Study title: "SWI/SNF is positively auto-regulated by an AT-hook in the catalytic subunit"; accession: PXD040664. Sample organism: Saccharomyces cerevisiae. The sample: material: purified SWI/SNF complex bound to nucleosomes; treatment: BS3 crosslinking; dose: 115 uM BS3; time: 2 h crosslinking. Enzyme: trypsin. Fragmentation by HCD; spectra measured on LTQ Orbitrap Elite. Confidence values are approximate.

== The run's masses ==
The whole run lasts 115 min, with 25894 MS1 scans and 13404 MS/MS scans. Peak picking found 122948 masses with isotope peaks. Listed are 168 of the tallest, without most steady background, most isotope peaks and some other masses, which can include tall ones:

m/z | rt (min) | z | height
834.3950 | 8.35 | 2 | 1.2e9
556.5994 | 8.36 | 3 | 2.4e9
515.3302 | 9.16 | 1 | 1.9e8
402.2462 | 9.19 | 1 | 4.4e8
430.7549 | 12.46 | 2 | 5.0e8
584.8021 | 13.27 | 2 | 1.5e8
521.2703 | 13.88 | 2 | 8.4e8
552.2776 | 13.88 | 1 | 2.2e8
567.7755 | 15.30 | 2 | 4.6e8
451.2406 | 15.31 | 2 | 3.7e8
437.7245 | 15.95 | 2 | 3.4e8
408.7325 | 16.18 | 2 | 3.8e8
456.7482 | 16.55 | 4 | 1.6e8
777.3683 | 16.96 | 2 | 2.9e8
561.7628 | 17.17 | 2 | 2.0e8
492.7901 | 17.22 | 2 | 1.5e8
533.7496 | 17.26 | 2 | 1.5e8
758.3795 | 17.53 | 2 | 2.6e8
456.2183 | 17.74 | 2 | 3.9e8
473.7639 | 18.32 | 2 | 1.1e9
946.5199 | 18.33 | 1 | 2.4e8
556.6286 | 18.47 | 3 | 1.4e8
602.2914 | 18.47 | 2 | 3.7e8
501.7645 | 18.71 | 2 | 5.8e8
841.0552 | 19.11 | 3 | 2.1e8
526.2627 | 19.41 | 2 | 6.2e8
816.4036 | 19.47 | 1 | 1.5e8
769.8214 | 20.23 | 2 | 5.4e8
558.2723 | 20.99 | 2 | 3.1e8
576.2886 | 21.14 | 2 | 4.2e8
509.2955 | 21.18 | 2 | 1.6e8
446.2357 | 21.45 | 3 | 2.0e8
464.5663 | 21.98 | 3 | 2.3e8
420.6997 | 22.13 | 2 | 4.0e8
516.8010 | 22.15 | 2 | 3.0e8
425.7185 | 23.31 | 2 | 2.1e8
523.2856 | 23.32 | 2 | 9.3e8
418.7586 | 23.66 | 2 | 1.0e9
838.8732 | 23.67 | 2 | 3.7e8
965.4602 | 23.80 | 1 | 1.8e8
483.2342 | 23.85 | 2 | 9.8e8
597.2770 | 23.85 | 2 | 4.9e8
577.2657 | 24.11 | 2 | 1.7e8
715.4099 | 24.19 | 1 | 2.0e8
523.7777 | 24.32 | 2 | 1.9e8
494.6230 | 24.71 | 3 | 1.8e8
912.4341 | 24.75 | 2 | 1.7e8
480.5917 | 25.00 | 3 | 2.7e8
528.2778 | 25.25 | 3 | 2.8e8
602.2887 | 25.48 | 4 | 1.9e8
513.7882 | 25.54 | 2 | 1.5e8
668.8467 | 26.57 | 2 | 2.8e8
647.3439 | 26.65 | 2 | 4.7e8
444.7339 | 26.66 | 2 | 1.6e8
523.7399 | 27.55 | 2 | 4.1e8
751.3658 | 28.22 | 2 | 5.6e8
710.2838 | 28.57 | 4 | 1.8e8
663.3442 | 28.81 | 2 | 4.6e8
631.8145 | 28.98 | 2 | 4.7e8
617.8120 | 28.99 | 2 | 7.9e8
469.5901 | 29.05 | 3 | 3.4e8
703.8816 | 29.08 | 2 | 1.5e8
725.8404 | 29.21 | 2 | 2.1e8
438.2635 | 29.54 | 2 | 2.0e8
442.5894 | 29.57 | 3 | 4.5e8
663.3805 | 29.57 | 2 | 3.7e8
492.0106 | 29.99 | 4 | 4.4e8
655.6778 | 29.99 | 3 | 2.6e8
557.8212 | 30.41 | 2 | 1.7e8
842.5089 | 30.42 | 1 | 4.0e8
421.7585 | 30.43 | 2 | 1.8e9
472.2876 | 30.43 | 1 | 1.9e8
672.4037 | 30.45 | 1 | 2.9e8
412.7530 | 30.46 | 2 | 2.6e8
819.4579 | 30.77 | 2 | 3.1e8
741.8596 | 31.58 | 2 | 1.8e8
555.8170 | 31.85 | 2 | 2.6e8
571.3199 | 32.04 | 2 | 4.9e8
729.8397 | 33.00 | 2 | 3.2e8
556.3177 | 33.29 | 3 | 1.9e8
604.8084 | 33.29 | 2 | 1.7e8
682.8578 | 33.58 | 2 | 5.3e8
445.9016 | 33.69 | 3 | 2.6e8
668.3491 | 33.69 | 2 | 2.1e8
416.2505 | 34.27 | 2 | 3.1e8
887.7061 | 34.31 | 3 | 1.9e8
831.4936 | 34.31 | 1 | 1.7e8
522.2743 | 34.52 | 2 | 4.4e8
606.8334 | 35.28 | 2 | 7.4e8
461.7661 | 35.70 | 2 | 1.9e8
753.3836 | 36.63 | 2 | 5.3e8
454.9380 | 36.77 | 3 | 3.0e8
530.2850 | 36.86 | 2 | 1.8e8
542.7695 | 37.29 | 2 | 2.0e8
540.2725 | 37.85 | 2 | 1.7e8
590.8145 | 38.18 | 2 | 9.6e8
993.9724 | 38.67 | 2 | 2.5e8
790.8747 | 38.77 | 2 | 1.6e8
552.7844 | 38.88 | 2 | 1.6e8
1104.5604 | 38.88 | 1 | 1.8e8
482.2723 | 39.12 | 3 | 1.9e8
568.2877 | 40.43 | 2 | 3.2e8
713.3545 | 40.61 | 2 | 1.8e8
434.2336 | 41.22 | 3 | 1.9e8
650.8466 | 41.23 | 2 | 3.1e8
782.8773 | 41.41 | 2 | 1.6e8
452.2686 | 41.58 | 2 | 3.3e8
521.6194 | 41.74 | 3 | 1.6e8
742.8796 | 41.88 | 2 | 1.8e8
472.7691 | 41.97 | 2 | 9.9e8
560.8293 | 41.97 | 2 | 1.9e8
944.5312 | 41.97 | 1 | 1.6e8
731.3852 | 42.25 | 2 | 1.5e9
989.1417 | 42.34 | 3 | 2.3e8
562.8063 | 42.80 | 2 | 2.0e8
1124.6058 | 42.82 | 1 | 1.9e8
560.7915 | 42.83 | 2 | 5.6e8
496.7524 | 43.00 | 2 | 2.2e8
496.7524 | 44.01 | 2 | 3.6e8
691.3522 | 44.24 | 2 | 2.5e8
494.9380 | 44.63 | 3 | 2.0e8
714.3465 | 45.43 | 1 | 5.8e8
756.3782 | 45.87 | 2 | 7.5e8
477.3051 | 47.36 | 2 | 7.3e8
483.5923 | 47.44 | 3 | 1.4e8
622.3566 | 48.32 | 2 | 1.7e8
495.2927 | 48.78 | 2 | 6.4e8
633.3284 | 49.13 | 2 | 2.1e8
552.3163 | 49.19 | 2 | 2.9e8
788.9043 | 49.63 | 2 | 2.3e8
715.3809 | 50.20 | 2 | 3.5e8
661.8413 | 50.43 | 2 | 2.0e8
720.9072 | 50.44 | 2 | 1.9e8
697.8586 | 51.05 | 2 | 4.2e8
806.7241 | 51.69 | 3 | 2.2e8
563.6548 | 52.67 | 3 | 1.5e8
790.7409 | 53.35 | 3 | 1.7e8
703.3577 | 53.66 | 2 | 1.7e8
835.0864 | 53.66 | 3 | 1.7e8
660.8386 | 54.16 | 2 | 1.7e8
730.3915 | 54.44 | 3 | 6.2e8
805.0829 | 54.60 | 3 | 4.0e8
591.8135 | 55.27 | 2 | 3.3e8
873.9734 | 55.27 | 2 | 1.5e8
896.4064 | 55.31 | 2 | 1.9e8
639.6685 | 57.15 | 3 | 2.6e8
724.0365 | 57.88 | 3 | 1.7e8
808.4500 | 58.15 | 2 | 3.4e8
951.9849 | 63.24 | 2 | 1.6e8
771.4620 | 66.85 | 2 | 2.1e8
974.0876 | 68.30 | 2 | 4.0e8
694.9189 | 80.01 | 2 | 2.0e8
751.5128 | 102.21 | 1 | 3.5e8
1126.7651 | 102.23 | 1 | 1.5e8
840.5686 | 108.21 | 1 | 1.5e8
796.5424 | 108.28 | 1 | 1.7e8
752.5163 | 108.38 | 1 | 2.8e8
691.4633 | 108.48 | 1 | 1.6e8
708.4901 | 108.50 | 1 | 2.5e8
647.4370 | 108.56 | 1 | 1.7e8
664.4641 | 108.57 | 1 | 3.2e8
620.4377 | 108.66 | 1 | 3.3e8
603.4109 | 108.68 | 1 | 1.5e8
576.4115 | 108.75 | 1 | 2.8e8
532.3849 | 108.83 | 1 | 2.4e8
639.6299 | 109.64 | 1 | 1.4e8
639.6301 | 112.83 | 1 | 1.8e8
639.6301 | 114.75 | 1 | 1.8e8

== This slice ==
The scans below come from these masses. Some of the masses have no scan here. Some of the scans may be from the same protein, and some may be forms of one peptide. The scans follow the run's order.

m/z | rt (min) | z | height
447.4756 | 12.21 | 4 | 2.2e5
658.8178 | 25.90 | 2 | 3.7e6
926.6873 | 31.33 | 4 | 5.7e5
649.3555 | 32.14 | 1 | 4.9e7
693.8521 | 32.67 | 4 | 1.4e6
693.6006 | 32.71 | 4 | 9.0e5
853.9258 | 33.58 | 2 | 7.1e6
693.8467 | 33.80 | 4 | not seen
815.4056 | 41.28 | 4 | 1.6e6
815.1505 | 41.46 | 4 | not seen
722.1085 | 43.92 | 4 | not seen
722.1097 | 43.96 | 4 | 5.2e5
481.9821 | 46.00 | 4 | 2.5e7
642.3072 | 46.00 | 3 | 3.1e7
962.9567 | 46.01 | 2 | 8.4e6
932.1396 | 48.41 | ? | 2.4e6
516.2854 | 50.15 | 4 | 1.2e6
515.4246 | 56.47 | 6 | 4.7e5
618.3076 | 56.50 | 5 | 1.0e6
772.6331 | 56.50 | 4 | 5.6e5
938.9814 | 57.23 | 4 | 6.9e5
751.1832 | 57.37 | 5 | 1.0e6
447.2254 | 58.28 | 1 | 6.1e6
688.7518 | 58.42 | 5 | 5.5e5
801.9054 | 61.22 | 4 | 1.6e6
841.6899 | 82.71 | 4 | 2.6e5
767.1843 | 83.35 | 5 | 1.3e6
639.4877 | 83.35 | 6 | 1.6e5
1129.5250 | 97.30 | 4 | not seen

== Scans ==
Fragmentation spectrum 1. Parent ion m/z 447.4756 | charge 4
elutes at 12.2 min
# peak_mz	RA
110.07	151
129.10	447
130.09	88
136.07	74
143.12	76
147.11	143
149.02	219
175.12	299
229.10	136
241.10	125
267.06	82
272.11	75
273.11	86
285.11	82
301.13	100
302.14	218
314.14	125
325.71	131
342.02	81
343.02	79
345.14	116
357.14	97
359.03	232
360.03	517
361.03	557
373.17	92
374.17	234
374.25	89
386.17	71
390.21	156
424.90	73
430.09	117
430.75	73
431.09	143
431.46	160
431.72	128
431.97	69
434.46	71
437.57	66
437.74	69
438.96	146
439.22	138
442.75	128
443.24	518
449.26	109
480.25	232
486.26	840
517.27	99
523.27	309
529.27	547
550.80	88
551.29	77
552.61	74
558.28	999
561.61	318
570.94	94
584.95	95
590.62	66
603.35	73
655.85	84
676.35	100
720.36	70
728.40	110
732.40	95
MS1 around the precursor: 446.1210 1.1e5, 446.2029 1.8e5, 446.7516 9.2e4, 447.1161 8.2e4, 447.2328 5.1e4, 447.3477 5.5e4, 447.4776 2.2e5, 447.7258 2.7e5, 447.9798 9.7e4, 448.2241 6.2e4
Candidate: NSEEARTDRPSQQLR
Assignment confidence: 99%
From: Beta-galactosidase (lacZ, P00722, Escherichia coli)
Annotation: 175.12 -> y1; 728.40 -> y6; 442.75 -> y7^2; 550.80 -> y9^2; 443.24 -> y11^3; 486.26 -> y12^3; 529.27 -> y13^3; 558.28 -> y14^3; 655.85 -> y11-NH3^2; 720.36 -> y12-NH3^2; 386.17 -> b7-NH3^2

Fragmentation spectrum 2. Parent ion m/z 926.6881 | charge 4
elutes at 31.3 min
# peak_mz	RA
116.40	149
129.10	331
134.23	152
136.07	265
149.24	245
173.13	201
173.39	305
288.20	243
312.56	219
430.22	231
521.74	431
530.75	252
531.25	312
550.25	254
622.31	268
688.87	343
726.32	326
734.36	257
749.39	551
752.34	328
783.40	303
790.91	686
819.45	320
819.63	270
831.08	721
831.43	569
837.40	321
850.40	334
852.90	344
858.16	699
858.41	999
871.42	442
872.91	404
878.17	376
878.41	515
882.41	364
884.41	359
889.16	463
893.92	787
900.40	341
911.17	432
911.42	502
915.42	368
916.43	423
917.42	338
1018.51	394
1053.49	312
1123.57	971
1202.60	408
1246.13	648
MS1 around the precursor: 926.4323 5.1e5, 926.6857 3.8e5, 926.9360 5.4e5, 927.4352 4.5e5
Candidate: no confident match

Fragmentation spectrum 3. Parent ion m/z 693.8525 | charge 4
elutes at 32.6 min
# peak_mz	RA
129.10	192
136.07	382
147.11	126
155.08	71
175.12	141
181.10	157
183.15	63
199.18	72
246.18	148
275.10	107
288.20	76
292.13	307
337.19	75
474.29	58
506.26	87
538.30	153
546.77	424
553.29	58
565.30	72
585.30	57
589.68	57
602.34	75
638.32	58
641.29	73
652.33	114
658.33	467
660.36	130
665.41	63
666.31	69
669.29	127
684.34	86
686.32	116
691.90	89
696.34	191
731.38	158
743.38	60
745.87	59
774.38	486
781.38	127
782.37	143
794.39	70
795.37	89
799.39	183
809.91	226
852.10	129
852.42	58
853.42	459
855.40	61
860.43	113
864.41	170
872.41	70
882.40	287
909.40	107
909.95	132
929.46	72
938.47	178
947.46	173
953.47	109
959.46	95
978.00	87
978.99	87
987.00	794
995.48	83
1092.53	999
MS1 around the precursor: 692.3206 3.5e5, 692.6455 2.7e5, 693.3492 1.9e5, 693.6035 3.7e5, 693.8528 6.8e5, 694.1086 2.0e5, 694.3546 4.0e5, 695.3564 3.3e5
Candidate: GAVGNSEAIPGLSAGVNNDNTKESKDVK with an M+1 precursor
Assignment confidence: 90%
From: Regulator of Ty1 transposition protein 102 (RTT102, P53330)
Annotation: 147.11 -> y1; 246.18 -> y2; 696.34 -> y12^2; 745.87 -> y13^2; 774.38 -> y14^2; 809.91 -> y15^2; 853.42 -> y16^2; 909.95 -> y17^2; 938.47 -> y18^2; 987.00 -> y19^2; 658.33 -> y19^3; 799.39 -> b9; 953.47 -> b11; 129.10 -> y1-H2O; 929.46 -> y18-H2O^2; 978.00 -> y19-H2O^2; 669.29 -> b8-NH3; 781.38 -> b9-H2O; 782.37 -> b9-NH3; 155.08 -> int. PG

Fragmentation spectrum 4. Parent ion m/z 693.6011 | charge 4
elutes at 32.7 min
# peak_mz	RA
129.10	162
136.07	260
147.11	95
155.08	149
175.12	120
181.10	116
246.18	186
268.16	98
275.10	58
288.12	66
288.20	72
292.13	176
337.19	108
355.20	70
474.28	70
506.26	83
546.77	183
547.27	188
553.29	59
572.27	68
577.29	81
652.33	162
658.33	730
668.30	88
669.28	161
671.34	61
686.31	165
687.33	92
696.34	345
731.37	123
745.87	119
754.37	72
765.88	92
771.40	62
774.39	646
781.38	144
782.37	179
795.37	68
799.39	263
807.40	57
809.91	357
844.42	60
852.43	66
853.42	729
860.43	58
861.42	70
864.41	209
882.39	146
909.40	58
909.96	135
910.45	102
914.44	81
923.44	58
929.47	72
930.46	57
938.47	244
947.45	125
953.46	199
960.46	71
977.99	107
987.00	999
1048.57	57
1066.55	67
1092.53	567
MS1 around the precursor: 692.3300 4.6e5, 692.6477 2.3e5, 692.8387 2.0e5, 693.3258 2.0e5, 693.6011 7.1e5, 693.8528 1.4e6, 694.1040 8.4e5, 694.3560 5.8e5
Candidate: GAVGNSEAIPGLSAGVNNDNTKESKDVK
Assignment confidence: 90%
From: Regulator of Ty1 transposition protein 102 (RTT102, P53330)
Annotation: 147.11 -> y1; 246.18 -> y2; 1048.57 -> y9; 696.34 -> y12^2; 745.87 -> y13^2; 774.39 -> y14^2; 809.91 -> y15^2; 853.42 -> y16^2; 909.96 -> y17^2; 938.47 -> y18^2; 987.00 -> y19^2; 658.33 -> y19^3; 686.31 -> b8; 799.39 -> b9; 953.46 -> b11; 1066.55 -> b12; 129.10 -> y1-H2O; 687.33 -> y12-H2O^2; 765.88 -> y14-NH3^2; 844.42 -> y16-H2O^2; 929.47 -> y18-H2O^2; 977.99 -> y19-H2O^2; 668.30 -> b8-H2O; 669.28 -> b8-NH3; 781.38 -> b9-H2O; 782.37 -> b9-NH3; 771.40 -> a9; 155.08 -> int. PG; 268.16 -> int. IPG; 288.12 -> int. SEA; 355.20 -> int. PGLS

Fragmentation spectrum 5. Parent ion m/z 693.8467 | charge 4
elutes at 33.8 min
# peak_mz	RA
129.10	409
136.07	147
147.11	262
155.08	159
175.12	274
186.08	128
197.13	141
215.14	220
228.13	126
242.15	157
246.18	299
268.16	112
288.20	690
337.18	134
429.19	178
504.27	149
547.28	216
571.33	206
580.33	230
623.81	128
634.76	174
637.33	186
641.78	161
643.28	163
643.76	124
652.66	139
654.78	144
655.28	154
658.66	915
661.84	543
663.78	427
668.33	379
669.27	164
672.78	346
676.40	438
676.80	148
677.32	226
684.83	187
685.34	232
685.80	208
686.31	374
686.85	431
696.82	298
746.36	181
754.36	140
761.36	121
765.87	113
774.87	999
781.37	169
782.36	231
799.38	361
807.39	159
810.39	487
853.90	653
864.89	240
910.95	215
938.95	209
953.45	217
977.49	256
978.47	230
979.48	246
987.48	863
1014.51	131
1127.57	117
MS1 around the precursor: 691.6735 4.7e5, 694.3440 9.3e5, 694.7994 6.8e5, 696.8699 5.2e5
Candidate: GAVGNSEAIPGLSAGVN[+0.9840]NDNTKESKDVK
Assignment confidence: 30%
Next best: GAVGNSEAIPGLSAGVNNDN[+0.9840]TKESKDVK - 30%; GAVGNSEAIPGLSAGVNN[+0.9840]DNTKESKDVK - 25%
The fragments leave the site open.
From: Regulator of Ty1 transposition protein 102 (RTT102, P53330)
Annotation for the first candidate: 147.11 -> y1; 246.18 -> y2; 696.82 -> y12^2; 746.36 -> y13^2; 774.87 -> y14^2; 810.39 -> y15^2; 853.90 -> y16^2; 938.95 -> y18^2; 987.48 -> y19^2; 658.66 -> y19^3; 228.13 -> b3; 686.31 -> b8; 799.38 -> b9; 953.45 -> b11; 129.10 -> y1-H2O; 765.87 -> y14-H2O^2; 978.47 -> y19-H2O^2; 669.27 -> b8-NH3; 781.37 -> b9-H2O; 782.36 -> b9-NH3; 155.08 -> int. PG; 268.16 -> int. IPG

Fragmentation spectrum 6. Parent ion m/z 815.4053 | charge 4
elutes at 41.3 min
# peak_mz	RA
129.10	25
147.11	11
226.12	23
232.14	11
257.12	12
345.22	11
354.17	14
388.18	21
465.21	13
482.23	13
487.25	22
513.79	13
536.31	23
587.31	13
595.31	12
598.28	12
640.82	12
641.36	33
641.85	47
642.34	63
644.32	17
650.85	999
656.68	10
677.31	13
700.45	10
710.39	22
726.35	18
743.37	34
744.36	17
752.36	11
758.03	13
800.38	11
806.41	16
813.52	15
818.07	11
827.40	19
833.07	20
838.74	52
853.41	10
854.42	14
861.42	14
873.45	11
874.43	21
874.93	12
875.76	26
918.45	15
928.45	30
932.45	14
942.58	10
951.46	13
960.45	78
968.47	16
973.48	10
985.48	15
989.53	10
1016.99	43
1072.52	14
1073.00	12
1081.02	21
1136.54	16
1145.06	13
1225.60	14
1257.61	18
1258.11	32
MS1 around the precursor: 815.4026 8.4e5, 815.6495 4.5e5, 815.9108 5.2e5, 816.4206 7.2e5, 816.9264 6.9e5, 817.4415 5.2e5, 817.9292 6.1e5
Candidate: VSSNVQQPQQQLGDM[+15.9949]ENNLEKYPFRYK with an M+2 precursor
Assignment confidence: 90%
From: Regulator of Ty1 transposition protein 102 (RTT102, P53330)
Annotation: 147.11 -> y1; 710.39 -> y5; 873.45 -> y6; 874.43 -> y13^2; 960.45 -> y15^2; 1016.99 -> y16^2; 1081.02 -> y17^2; 1145.06 -> y18^2; 1257.61 -> y20^2; 838.74 -> y20^3; 388.18 -> b4; 487.25 -> b5; 743.37 -> b7; 968.47 -> b9; 129.10 -> y1-H2O; 928.45 -> y15-CH4SO^2; 1072.52 -> y17-NH3^2; 1136.54 -> y18-NH3^2; 598.28 -> b6-NH3; 726.35 -> b7-NH3; 951.46 -> b9-NH3; 354.17 -> int. QQP; 482.23 -> int. QQPQ; 595.31 -> int. PQQQL; 1258.11 -> y20^2 isotope

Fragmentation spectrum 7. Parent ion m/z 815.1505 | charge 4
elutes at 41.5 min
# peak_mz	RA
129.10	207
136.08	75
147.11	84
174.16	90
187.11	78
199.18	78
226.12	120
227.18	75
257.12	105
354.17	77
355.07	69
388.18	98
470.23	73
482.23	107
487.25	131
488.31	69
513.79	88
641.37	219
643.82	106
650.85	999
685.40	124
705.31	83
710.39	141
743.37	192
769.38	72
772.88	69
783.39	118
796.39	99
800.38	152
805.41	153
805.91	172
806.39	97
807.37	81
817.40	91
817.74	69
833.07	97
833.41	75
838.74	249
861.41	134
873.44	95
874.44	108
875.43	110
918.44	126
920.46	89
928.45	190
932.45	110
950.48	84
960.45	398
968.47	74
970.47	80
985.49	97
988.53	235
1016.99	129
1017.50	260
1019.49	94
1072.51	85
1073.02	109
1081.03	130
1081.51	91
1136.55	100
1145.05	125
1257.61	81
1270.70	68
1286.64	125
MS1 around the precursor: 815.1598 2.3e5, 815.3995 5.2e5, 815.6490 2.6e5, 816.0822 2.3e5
Candidate: VSSNVQQPQQQLGDM[+15.9949]ENNLEKYPFRYK with an M+1 precursor
Assignment confidence: 90%
From: Regulator of Ty1 transposition protein 102 (RTT102, P53330)
Annotation: 147.11 -> y1; 710.39 -> y5; 874.44 -> y13^2; 960.45 -> y15^2; 1016.99 -> y16^2; 1081.03 -> y17^2; 1145.05 -> y18^2; 806.39 -> y19^3; 1257.61 -> y20^2; 838.74 -> y20^3; 187.11 -> b2; 388.18 -> b4; 487.25 -> b5; 743.37 -> b7; 968.47 -> b9; 129.10 -> y1-H2O; 928.45 -> y15-CH4SO^2; 1072.51 -> y17-NH3^2; 1136.55 -> y18-NH3^2; 470.23 -> b5-NH3; 950.48 -> b9-H2O; 354.17 -> int. QQP; 482.23 -> int. QQPQ; 136.08 -> Imm-Y; 1017.50 -> y16^2 isotope

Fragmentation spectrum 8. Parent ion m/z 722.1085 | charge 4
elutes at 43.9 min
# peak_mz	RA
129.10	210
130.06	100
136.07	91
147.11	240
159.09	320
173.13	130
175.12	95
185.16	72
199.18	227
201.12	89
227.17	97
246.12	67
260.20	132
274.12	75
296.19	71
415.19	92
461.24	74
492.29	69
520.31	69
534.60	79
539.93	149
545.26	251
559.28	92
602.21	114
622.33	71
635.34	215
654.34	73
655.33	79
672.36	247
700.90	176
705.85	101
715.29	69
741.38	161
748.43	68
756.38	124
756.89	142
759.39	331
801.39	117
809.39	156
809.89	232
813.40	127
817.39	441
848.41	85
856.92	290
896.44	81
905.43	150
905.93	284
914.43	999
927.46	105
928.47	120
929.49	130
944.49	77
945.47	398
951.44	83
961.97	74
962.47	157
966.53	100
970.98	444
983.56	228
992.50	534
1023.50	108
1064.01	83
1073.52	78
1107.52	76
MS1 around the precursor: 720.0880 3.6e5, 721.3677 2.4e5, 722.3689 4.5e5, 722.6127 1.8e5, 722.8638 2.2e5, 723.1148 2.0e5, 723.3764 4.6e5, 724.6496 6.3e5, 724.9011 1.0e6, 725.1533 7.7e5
Candidate: KAEETISWLDSNTTASKEEFDDKLK
Assignment confidence: 99%
From: Heat shock protein SSA1 (SSA1, P10591)
Annotation: 147.11 -> y1; 260.20 -> y2; 1023.50 -> y8; 655.33 -> y11^2; 705.85 -> y12^2; 756.38 -> y13^2; 813.40 -> y14^2; 856.92 -> y15^2; 914.43 -> y16^2; 970.98 -> y17^2; 1064.01 -> y18^2; 1107.52 -> y19^2; 559.28 -> b5; 672.36 -> b6; 759.39 -> b7; 945.47 -> b8; 129.10 -> y1-H2O; 848.41 -> y15-NH3^2; 905.43 -> y16-H2O^2; 905.93 -> y16-NH3^2; 961.97 -> y17-H2O^2; 962.47 -> y17-NH3^2; 654.34 -> b6-H2O; 741.38 -> b7-H2O; 927.46 -> b8-H2O; 173.13 -> int. IS-CO; 201.12 -> int. IS; 246.12 -> int. SW-CO; 274.12 -> int. SW; 159.09 -> Imm-W; 756.89 -> y13^2 isotope

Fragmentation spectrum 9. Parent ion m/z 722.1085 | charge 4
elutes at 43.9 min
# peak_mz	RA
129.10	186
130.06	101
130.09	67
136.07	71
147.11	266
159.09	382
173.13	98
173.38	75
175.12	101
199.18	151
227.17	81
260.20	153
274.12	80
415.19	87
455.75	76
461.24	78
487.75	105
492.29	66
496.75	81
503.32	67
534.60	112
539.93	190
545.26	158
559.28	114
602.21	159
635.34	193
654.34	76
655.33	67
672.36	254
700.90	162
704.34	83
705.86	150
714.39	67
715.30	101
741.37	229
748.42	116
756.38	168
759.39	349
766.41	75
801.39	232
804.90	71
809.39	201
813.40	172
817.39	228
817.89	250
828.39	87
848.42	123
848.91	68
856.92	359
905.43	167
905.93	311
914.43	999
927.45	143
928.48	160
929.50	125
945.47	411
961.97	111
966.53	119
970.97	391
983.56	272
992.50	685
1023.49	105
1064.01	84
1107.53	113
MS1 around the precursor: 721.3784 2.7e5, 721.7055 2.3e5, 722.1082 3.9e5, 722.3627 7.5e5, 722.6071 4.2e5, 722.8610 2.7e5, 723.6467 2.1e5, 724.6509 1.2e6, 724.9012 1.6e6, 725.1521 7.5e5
The same precursor as scan 8 and at about the same time. Shared peaks include that scan's y12^2, y13^2, y14^2, y15^2, y16^2, y17^2, y18^2 and y19^2.
Candidate: KAEETISWLDSNTTASKEEFDDKLK
Assignment confidence: 99%
From: Heat shock protein SSA1 (SSA1, P10591)
Annotation: 147.11 -> y1; 260.20 -> y2; 503.32 -> y4; 1023.49 -> y8; 655.33 -> y11^2; 705.86 -> y12^2; 756.38 -> y13^2; 813.40 -> y14^2; 856.92 -> y15^2; 914.43 -> y16^2; 970.97 -> y17^2; 1064.01 -> y18^2; 1107.53 -> y19^2; 559.28 -> b5; 672.36 -> b6; 759.39 -> b7; 945.47 -> b8; 129.10 -> y1-H2O; 130.09 -> y1-NH3; 804.90 -> y14-NH3^2; 905.43 -> y16-H2O^2; 905.93 -> y16-NH3^2; 961.97 -> y17-H2O^2; 654.34 -> b6-H2O; 741.37 -> b7-H2O; 927.45 -> b8-H2O; 274.12 -> int. SW; 159.09 -> Imm-W

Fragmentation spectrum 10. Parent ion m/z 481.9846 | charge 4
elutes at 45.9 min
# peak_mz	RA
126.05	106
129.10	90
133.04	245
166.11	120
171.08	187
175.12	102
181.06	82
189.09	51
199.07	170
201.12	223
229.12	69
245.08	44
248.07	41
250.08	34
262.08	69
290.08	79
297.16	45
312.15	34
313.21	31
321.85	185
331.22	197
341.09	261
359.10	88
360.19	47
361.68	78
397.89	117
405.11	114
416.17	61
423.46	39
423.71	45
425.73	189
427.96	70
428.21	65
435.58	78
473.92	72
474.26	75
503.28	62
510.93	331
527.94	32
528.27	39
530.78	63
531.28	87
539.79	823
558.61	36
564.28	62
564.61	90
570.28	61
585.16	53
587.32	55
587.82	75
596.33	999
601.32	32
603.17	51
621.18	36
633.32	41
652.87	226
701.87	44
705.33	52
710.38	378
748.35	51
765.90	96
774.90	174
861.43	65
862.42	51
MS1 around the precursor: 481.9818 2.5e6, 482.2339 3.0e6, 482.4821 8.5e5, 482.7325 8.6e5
Candidate: ESC[+57.0215]EDILDLKEFDRR
Assignment confidence: 99%
From: Regulator of Ty1 transposition protein 102 (RTT102, P53330)
Annotation: 175.12 -> y1; 331.22 -> y2; 166.11 -> y2^2; 297.16 -> y4^2; 361.68 -> y5^2; 425.73 -> y6^2; 321.85 -> y7^3; 539.79 -> y8^2; 360.19 -> y8^3; 596.33 -> y9^2; 397.89 -> y9^3; 652.87 -> y10^2; 435.58 -> y10^3; 710.38 -> y11^2; 473.92 -> y11^3; 774.90 -> y12^2; 570.28 -> y13^3; 427.96 -> y13^4; 621.18 -> b5; 313.21 -> y2-H2O; 705.33 -> y5-NH3; 530.78 -> y8-H2O^2; 531.28 -> y8-NH3^2; 587.32 -> y9-H2O^2; 587.82 -> y9-NH3^2; 701.87 -> y11-NH3^2; 765.90 -> y12-H2O^2; 199.07 -> b2-H2O; 359.10 -> b3-H2O; 603.17 -> b5-H2O; 189.09 -> a2; 201.12 -> int. DI-CO; 229.12 -> int. DI; 245.08 -> int. ED; 248.07 -> int. SC[+57.0215]; 262.08 -> int. C[+57.0215]E-CO; 290.08 -> int. C[+57.0215]E; 405.11 -> int. C[+57.0215]ED; 133.04 -> Imm-C(cam); 428.21 -> y13^4 isotope; 474.26 -> y11^3 isotope

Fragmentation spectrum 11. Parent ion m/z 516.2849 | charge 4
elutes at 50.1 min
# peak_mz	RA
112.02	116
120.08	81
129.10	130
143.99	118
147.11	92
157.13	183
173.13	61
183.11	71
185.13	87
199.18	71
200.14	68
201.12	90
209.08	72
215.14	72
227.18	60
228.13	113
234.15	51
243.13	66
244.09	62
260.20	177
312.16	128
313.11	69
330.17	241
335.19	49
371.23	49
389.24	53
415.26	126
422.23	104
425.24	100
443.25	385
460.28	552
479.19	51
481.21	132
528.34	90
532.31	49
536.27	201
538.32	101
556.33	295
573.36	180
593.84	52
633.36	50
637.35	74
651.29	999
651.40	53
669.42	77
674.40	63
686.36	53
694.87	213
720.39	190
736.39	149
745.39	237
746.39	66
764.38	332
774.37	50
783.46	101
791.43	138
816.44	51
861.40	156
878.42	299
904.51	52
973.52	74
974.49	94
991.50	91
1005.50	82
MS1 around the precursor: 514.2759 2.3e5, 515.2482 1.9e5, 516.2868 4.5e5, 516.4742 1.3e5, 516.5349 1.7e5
Candidate: KKESETLKELSDTIAELK
Assignment confidence: 99%
From: Peroxisomal membrane protein PEX14 (PEX14, P53112)
Annotation: 147.11 -> y1; 260.20 -> y2; 389.24 -> y3; 460.28 -> y4; 573.36 -> y5; 674.40 -> y6; 129.10 -> b2^2; 816.44 -> b7; 593.84 -> b10^2; 637.35 -> b11^2; 425.24 -> b11^3; 694.87 -> b12^2; 745.39 -> b13^2; 371.23 -> y3-H2O; 443.25 -> y4-NH3; 556.33 -> y5-NH3; 228.13 -> b4-H2O^2; 686.36 -> b12-NH3^2; 736.39 -> b13-H2O^2; 312.16 -> int. ELS-H2O; 330.17 -> int. ELS

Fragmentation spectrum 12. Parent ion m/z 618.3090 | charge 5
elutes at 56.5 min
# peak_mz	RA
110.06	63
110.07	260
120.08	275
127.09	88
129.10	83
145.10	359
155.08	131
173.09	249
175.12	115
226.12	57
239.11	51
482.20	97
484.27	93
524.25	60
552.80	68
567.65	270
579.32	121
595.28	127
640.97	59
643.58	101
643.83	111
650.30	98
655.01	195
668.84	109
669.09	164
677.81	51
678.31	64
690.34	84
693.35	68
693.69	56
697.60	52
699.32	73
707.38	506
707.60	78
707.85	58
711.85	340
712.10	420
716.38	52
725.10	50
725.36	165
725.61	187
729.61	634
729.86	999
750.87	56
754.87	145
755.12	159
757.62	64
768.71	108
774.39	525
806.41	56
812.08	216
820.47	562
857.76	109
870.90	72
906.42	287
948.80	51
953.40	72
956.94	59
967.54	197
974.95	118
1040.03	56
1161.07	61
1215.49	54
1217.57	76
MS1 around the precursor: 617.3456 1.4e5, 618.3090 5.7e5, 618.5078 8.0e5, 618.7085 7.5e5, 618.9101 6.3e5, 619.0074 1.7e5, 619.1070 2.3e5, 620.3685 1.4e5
Candidate: ATAGDTHLGGEDFDNRLVNHFIQEFKR
Assignment confidence: 99%
From: Heat shock protein SSA1 (SSA1, P10591) (or a close relative)
Annotation: 175.12 -> y1; 579.32 -> y4; 707.38 -> y5; 820.47 -> y6; 967.54 -> y7; 484.27 -> y7^2; 552.80 -> y8^2; 567.65 -> y13^3; 655.01 -> y15^3; 693.35 -> y16^3; 1161.07 -> y19^2; 774.39 -> y19^3; 812.08 -> y20^3; 857.76 -> y21^3; 948.80 -> y24^3; 173.09 -> b2; 155.08 -> b2-H2O; 226.12 -> b3-H2O; 145.10 -> a2; 239.11 -> int. TH; 110.07 -> Imm-H; 120.08 -> Imm-F

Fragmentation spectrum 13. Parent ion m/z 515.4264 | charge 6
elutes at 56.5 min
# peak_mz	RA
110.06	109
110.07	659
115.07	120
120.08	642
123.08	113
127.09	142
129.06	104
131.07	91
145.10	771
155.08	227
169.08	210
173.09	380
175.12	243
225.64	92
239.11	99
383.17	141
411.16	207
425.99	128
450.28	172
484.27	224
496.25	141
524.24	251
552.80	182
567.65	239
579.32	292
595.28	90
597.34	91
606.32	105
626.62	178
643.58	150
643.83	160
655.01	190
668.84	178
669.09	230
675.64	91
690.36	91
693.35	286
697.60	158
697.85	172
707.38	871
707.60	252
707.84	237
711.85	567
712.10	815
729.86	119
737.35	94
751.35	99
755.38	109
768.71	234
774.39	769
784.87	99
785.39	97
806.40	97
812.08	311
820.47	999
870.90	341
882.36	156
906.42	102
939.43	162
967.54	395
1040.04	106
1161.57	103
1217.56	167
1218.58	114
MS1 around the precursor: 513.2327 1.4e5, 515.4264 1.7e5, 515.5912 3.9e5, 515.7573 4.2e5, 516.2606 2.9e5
Same neutral mass as scan 12, in a different charge state and at about the same time. Shared peaks include that scan's y7, y7^2, y8^2, y13^3, y15^3, y16^3, y19^3 and y20^3.
Candidate: ATAGDTHLGGEDFDNRLVNHFIQEFKR
Assignment confidence: 99%
From: Heat shock protein SSA1 (SSA1, P10591) (or a close relative)
Annotation: 175.12 -> y1; 450.28 -> y3; 225.64 -> y3^2; 579.32 -> y4; 707.38 -> y5; 820.47 -> y6; 967.54 -> y7; 484.27 -> y7^2; 552.80 -> y8^2; 567.65 -> y13^3; 655.01 -> y15^3; 693.35 -> y16^3; 755.38 -> y18^3; 774.39 -> y19^3; 812.08 -> y20^3; 173.09 -> b2; 690.36 -> y5-NH3; 155.08 -> b2-H2O; 145.10 -> a2; 129.06 -> int. AG; 239.11 -> int. TH; 411.16 -> int. GDTH; 110.07 -> Imm-H; 120.08 -> Imm-F

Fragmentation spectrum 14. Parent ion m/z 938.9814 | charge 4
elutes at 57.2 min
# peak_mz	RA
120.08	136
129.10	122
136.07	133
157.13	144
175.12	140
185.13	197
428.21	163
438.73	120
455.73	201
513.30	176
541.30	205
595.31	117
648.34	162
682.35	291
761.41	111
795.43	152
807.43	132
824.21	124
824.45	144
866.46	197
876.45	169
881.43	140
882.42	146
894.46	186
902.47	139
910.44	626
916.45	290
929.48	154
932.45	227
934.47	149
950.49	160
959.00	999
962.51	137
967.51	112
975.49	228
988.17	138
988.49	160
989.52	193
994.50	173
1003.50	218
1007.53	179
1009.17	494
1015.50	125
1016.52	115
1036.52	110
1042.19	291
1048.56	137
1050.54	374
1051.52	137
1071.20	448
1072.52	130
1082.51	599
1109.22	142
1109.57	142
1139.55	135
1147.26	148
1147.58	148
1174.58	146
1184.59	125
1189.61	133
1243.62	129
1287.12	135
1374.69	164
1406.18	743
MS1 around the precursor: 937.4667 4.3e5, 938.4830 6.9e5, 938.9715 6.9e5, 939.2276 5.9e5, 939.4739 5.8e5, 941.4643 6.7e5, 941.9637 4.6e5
Candidate: LAENLSVTLPAASHAIPHLTTSEM[+15.9949]DFC[+57.0215]IELGNKR with an M+1 precursor
Assignment confidence: 90%
From: Beta-galactosidase (lacZ, P00722, Escherichia coli)
Annotation: 175.12 -> y1; 989.52 -> y8; 1082.51 -> y18^2; 1174.58 -> y20^2; 1406.18 -> y25^2; 975.49 -> y26^3; 1009.17 -> y27^3; 1042.19 -> y28^3; 1071.20 -> y29^3; 185.13 -> b2; 428.21 -> b4; 541.30 -> b5; 157.13 -> a2; 513.30 -> a5; 934.47 -> p-NH3^4; 120.08 -> Imm-F

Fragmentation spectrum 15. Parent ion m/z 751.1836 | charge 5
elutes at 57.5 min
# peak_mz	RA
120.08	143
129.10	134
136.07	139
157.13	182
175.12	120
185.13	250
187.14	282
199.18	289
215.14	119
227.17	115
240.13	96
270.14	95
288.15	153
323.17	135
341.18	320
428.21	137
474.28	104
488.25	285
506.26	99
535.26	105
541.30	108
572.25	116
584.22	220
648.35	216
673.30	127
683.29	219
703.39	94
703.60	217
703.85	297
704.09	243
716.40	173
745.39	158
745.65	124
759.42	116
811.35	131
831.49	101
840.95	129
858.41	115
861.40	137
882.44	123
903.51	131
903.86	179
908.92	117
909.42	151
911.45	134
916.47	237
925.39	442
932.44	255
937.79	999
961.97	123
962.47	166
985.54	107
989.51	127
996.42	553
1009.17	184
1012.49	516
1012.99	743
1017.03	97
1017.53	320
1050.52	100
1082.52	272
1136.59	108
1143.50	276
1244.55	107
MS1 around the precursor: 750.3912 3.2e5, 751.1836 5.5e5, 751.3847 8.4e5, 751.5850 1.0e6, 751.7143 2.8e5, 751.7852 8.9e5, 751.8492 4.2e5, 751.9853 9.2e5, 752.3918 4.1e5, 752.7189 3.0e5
Candidate: LAENLSVTLPAASHAIPHLTTSEM[+15.9949]DFC[+57.0215]IELGNKR
Assignment confidence: 90%
From: Beta-galactosidase (lacZ, P00722, Escherichia coli)
Annotation: 175.12 -> y1; 474.28 -> y4; 716.40 -> y6; 989.51 -> y8; 1136.59 -> y9; 908.92 -> y15^2; 1082.52 -> y18^2; 937.79 -> y25^3; 1009.17 -> y27^3; 185.13 -> b2; 428.21 -> b4; 541.30 -> b5; 157.13 -> a2; 240.13 -> int. PAA; 270.14 -> int. SVT-H2O; 288.15 -> int. SVT; 535.26 -> int. PAASHA; 120.08 -> Imm-F; 909.42 -> y15^2 isotope

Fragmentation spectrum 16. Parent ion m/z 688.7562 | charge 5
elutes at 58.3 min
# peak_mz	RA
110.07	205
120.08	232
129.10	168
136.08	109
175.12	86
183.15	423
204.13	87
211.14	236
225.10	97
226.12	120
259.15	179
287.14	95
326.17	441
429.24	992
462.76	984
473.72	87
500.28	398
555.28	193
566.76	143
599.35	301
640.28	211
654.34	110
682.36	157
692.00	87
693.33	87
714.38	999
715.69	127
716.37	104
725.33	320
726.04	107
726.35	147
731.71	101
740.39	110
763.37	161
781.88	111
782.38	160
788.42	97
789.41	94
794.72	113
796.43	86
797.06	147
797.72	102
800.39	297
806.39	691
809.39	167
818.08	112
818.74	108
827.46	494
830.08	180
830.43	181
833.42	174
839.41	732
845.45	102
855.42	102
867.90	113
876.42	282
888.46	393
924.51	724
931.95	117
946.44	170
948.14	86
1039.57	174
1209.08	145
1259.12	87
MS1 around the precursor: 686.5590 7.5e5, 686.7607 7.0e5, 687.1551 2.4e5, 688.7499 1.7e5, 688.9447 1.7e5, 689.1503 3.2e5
Candidate: HSDNELLHWM[+15.9949]VALDGKPLASGEVPLDVAPQGK
Assignment confidence: 99%
From: Beta-galactosidase (lacZ, P00722, Escherichia coli)
Annotation: 204.13 -> y2; 429.24 -> y4; 500.28 -> y5; 599.35 -> y6; 714.38 -> y7; 827.46 -> y8; 924.51 -> y9; 462.76 -> y9^2; 225.10 -> b2; 946.44 -> b8; 473.72 -> b8^2; 566.76 -> b9^2; 640.28 -> b10^2; 725.33 -> b12^2; 781.88 -> b13^2; 867.90 -> b15^2; 931.95 -> b16^2; 763.37 -> b21^3; 1209.08 -> b22^2; 806.39 -> b22^3; 839.41 -> b23^3; 129.10 -> y1-H2O; 183.15 -> int. PL-CO; 211.14 -> int. PL; 226.12 -> int. PQ; 326.17 -> int. EVP; 555.28 -> int. PLASGE; 110.07 -> Imm-H; 782.38 -> b13^2 isotope

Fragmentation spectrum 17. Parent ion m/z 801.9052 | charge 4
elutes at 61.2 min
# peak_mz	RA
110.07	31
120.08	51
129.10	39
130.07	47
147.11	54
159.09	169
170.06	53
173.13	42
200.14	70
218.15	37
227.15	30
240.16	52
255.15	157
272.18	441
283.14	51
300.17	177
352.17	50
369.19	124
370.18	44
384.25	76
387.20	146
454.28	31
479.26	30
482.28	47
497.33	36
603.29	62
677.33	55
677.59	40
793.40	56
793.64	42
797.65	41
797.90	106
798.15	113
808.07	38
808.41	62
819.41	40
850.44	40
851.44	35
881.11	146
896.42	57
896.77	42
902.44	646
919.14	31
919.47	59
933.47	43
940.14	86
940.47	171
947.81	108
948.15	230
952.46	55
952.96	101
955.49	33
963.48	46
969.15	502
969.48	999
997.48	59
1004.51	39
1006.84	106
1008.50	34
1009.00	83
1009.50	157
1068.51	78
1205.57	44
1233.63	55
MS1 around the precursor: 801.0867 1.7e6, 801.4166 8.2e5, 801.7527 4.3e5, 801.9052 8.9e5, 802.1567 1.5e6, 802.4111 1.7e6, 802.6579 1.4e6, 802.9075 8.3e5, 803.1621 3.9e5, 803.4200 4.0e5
Candidate: WLSLPGETRPLILC[+57.0215]EYAHAM[+15.9949]GNSLGGFAK
Assignment confidence: 90%
From: Beta-galactosidase (lacZ, P00722, Escherichia coli)
Annotation: 147.11 -> y1; 218.15 -> y2; 479.26 -> y5; 850.44 -> y9; 997.48 -> y10; 1068.51 -> y11; 1205.57 -> y12; 603.29 -> y12^2; 808.07 -> y22^3; 902.44 -> y25^3; 940.14 -> y26^3; 969.15 -> y27^3; 1006.84 -> y28^3; 300.17 -> b2; 387.20 -> b3; 129.10 -> y1-H2O; 933.47 -> y10-CH4SO; 1004.51 -> y11-CH4SO; 369.19 -> b3-H2O; 482.28 -> b4-H2O; 272.18 -> a2; 797.65 -> p-NH3^4; 110.07 -> Imm-H; 120.08 -> Imm-F; 159.09 -> Imm-W; 797.90 -> p-NH3^4 isotope; 798.15 -> p-NH3^4 2nd isotope; 808.41 -> y22^3 isotope; 940.47 -> y26^3 isotope; 969.48 -> y27^3 isotope

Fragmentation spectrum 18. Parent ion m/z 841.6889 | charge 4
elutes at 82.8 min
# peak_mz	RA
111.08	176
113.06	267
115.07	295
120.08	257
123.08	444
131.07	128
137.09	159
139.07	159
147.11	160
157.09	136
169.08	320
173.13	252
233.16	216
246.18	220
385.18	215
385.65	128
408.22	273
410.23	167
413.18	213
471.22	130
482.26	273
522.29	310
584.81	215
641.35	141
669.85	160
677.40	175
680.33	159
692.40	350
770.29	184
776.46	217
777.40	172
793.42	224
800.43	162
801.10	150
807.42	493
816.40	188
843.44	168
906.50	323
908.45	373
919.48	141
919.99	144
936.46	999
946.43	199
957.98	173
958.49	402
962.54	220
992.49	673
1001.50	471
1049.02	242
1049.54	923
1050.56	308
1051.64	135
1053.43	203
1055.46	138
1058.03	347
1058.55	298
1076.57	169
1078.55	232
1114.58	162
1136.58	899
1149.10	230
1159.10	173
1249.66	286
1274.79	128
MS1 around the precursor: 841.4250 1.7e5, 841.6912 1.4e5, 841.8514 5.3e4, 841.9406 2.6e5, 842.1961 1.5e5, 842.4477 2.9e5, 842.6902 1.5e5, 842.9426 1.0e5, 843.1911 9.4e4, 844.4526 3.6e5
Candidate: GKEEHVLIFDLGGGTFDVSLLSIEDGIFEVK
Assignment confidence: 99%
From: Heat shock protein SSA1 (SSA1, P10591) (or a close relative)
Annotation: 147.11 -> y1; 246.18 -> y2; 522.29 -> y4; 692.40 -> y6; 807.42 -> y7; 936.46 -> y8; 1049.54 -> y9; 1136.58 -> y10; 1249.66 -> y11; 680.33 -> b6; 793.42 -> b7; 906.50 -> b8; 584.81 -> b10^2; 641.35 -> b11^2; 669.85 -> b12^2; 777.40 -> b15^2; 908.45 -> b17^2; 957.98 -> b18^2; 1001.50 -> b19^2; 1058.03 -> b20^2; 1114.58 -> b21^2; 992.49 -> b19-H2O^2; 1049.02 -> b20-H2O^2; 1149.10 -> b22-H2O^2; 120.08 -> Imm-F

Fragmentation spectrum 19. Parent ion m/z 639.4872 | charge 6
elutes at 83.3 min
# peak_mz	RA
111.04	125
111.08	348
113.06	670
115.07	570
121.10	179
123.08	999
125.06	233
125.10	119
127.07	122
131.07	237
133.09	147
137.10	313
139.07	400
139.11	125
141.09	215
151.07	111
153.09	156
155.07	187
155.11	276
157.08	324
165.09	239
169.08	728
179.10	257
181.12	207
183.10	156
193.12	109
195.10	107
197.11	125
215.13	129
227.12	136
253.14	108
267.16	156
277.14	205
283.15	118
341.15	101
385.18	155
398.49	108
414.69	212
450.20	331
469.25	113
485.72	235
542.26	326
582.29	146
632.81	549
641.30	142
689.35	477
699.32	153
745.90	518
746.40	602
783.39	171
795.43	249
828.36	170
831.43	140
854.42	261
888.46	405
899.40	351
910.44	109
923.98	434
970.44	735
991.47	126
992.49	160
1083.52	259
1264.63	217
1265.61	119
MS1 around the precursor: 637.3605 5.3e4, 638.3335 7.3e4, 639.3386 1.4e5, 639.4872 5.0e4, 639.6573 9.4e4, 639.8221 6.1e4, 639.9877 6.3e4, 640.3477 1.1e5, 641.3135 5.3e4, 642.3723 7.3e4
Candidate: AAGHYQAEAALLQC[+57.0215]TADTLADAVLITTAHAWQHQGK
Assignment confidence: 90%
From: Beta-galactosidase (lacZ, P00722, Escherichia coli)
Annotation: 469.25 -> y4; 783.39 -> y6; 854.42 -> y7; 582.29 -> y10^2; 1264.63 -> y11; 632.81 -> y11^2; 689.35 -> y12^2; 745.90 -> y13^2; 795.43 -> y14^2; 888.46 -> y16^2; 923.98 -> y17^2; 169.08 -> b4^2; 699.32 -> b7; 828.36 -> b8; 414.69 -> b8^2; 899.40 -> b9; 450.20 -> b9^2; 970.44 -> b10; 485.72 -> b10^2; 1083.52 -> b11; 542.26 -> b11^2; 746.40 -> y13^2 isotope

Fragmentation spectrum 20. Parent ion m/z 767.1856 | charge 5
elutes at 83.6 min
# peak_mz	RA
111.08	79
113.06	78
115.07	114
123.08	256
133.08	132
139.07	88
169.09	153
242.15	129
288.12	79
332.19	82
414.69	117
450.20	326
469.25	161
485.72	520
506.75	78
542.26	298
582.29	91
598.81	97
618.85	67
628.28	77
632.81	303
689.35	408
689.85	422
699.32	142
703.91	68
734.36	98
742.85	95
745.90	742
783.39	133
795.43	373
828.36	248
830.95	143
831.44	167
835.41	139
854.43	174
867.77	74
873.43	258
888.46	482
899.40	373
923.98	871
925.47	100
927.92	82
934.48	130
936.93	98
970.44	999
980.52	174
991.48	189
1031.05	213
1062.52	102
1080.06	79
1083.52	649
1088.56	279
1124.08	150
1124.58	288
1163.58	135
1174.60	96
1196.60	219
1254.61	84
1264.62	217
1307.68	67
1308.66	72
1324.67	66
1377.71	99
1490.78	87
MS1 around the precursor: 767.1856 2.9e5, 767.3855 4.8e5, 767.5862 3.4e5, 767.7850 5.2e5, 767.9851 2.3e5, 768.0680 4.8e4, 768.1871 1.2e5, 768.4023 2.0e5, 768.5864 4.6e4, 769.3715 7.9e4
Same neutral mass as scan 19, in a different charge state and at about the same time. The peaks in common include scan 19's y10^2, y11, y11^2, y12^2, y13^2, y14^2, y16^2 and y17^2.
Candidate: AAGHYQAEAALLQC[+57.0215]TADTLADAVLITTAHAWQHQGK
Assignment confidence: 99%
From: Beta-galactosidase (lacZ, P00722, Escherichia coli)
Annotation: 332.19 -> y3; 469.25 -> y4; 783.39 -> y6; 854.43 -> y7; 991.48 -> y8; 1062.52 -> y9; 1163.58 -> y10; 582.29 -> y10^2; 1264.62 -> y11; 632.81 -> y11^2; 1377.71 -> y12; 689.35 -> y12^2; 1490.78 -> y13; 745.90 -> y13^2; 795.43 -> y14^2; 830.95 -> y15^2; 888.46 -> y16^2; 923.98 -> y17^2; 980.52 -> y18^2; 1031.05 -> y19^2; 1088.56 -> y20^2; 1124.08 -> y21^2; 1174.60 -> y22^2; 1254.61 -> y23^2; 169.09 -> b4^2; 628.28 -> b6; 699.32 -> b7; 828.36 -> b8; 414.69 -> b8^2; 899.40 -> b9; 450.20 -> b9^2; 970.44 -> b10; 485.72 -> b10^2; 1083.52 -> b11; 542.26 -> b11^2; 1196.60 -> b12; 598.81 -> b12^2; 1324.67 -> b13; 742.85 -> b14^2; 936.93 -> b18^2; 1080.06 -> y20-NH3^2; 927.92 -> b18-H2O^2; 242.15 -> int. LQ; 288.12 -> int. TAD; 689.85 -> y12^2 isotope; 831.44 -> y15^2 isotope; 1124.58 -> y21^2 isotope

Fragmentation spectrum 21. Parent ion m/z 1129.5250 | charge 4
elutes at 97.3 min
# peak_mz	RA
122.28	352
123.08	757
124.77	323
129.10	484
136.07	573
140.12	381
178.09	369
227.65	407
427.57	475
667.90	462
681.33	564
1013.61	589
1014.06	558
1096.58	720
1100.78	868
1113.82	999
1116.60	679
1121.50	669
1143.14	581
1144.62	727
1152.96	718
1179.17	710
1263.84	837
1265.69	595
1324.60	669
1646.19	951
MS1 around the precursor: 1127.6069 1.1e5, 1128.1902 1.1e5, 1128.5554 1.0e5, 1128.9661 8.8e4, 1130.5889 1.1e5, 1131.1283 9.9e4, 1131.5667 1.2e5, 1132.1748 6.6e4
Candidate: unassigned

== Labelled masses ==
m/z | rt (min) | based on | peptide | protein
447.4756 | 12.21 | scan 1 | NSEEARTDRPSQQLR | lacZ
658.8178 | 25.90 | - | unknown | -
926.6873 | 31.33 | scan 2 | unknown | -
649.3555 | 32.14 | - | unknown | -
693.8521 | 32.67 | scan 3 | GAVGNSEAIPGLSAGVNNDNTKESKDVK with an M+1 precursor | RTT102
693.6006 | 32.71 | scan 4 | GAVGNSEAIPGLSAGVNNDNTKESKDVK | RTT102
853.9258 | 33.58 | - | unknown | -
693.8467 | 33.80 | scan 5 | GAVGNSEAIPGLSAGVN[+0.9840]NDNTKESKDVK (site uncertain) | RTT102
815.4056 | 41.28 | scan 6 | VSSNVQQPQQQLGDM[+15.9949]ENNLEKYPFRYK with an M+2 precursor | RTT102
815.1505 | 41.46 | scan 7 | VSSNVQQPQQQLGDM[+15.9949]ENNLEKYPFRYK with an M+1 precursor | RTT102
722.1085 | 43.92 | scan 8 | KAEETISWLDSNTTASKEEFDDKLK | SSA1
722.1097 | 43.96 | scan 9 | KAEETISWLDSNTTASKEEFDDKLK | SSA1
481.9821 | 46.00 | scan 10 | ESC[+57.0215]EDILDLKEFDRR | RTT102
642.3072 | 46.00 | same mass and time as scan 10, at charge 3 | ESC[+57.0215]EDILDLKEFDRR | RTT102
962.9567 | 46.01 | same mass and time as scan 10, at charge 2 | ESC[+57.0215]EDILDLKEFDRR | RTT102
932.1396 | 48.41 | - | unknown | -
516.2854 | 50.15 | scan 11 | KKESETLKELSDTIAELK | PEX14
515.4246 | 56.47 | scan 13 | ATAGDTHLGGEDFDNRLVNHFIQEFKR | SSA1 (or a close relative)
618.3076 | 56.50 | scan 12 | ATAGDTHLGGEDFDNRLVNHFIQEFKR | SSA1 (or a close relative)
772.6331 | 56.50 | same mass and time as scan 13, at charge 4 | ATAGDTHLGGEDFDNRLVNHFIQEFKR | SSA1 (or a close relative)
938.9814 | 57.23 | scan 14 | LAENLSVTLPAASHAIPHLTTSEM[+15.9949]DFC[+57.0215]IELGNKR with an M+1 precursor | lacZ
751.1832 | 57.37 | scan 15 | LAENLSVTLPAASHAIPHLTTSEM[+15.9949]DFC[+57.0215]IELGNKR | lacZ
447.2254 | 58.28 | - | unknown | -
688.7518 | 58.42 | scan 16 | HSDNELLHWM[+15.9949]VALDGKPLASGEVPLDVAPQGK | lacZ
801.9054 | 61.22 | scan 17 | WLSLPGETRPLILC[+57.0215]EYAHAM[+15.9949]GNSLGGFAK | lacZ
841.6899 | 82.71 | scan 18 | GKEEHVLIFDLGGGTFDVSLLSIEDGIFEVK | SSA1 (or a close relative)
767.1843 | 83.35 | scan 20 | AAGHYQAEAALLQC[+57.0215]TADTLADAVLITTAHAWQHQGK | lacZ
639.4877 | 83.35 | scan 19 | AAGHYQAEAALLQC[+57.0215]TADTLADAVLITTAHAWQHQGK | lacZ
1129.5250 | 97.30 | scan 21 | unknown | -

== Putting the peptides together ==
- Scans 1, 14, 15, 16, 17, 19 and 20: 5 peptides of Beta-galactosidase (lacZ, P00722, Escherichia coli). These scans cover residues 39-53, 524-552, 647-678, 723-756 and 813-848 of its 1024 residues.
- Scans 3, 4, 5, 6, 7 and 10: 3 peptides of Regulator of Ty1 transposition protein 102 (RTT102, P53330). These scans cover residues 35-61, 76-90 and 128-155 of its 157 residues.
- Scans 8, 9, 12, 13 and 18: 3 peptides of Heat shock protein SSA1 (SSA1, P10591). These scans cover residues 187-244 and 568-592 of its 642 residues. 2 of the peptides could also come from a close relative.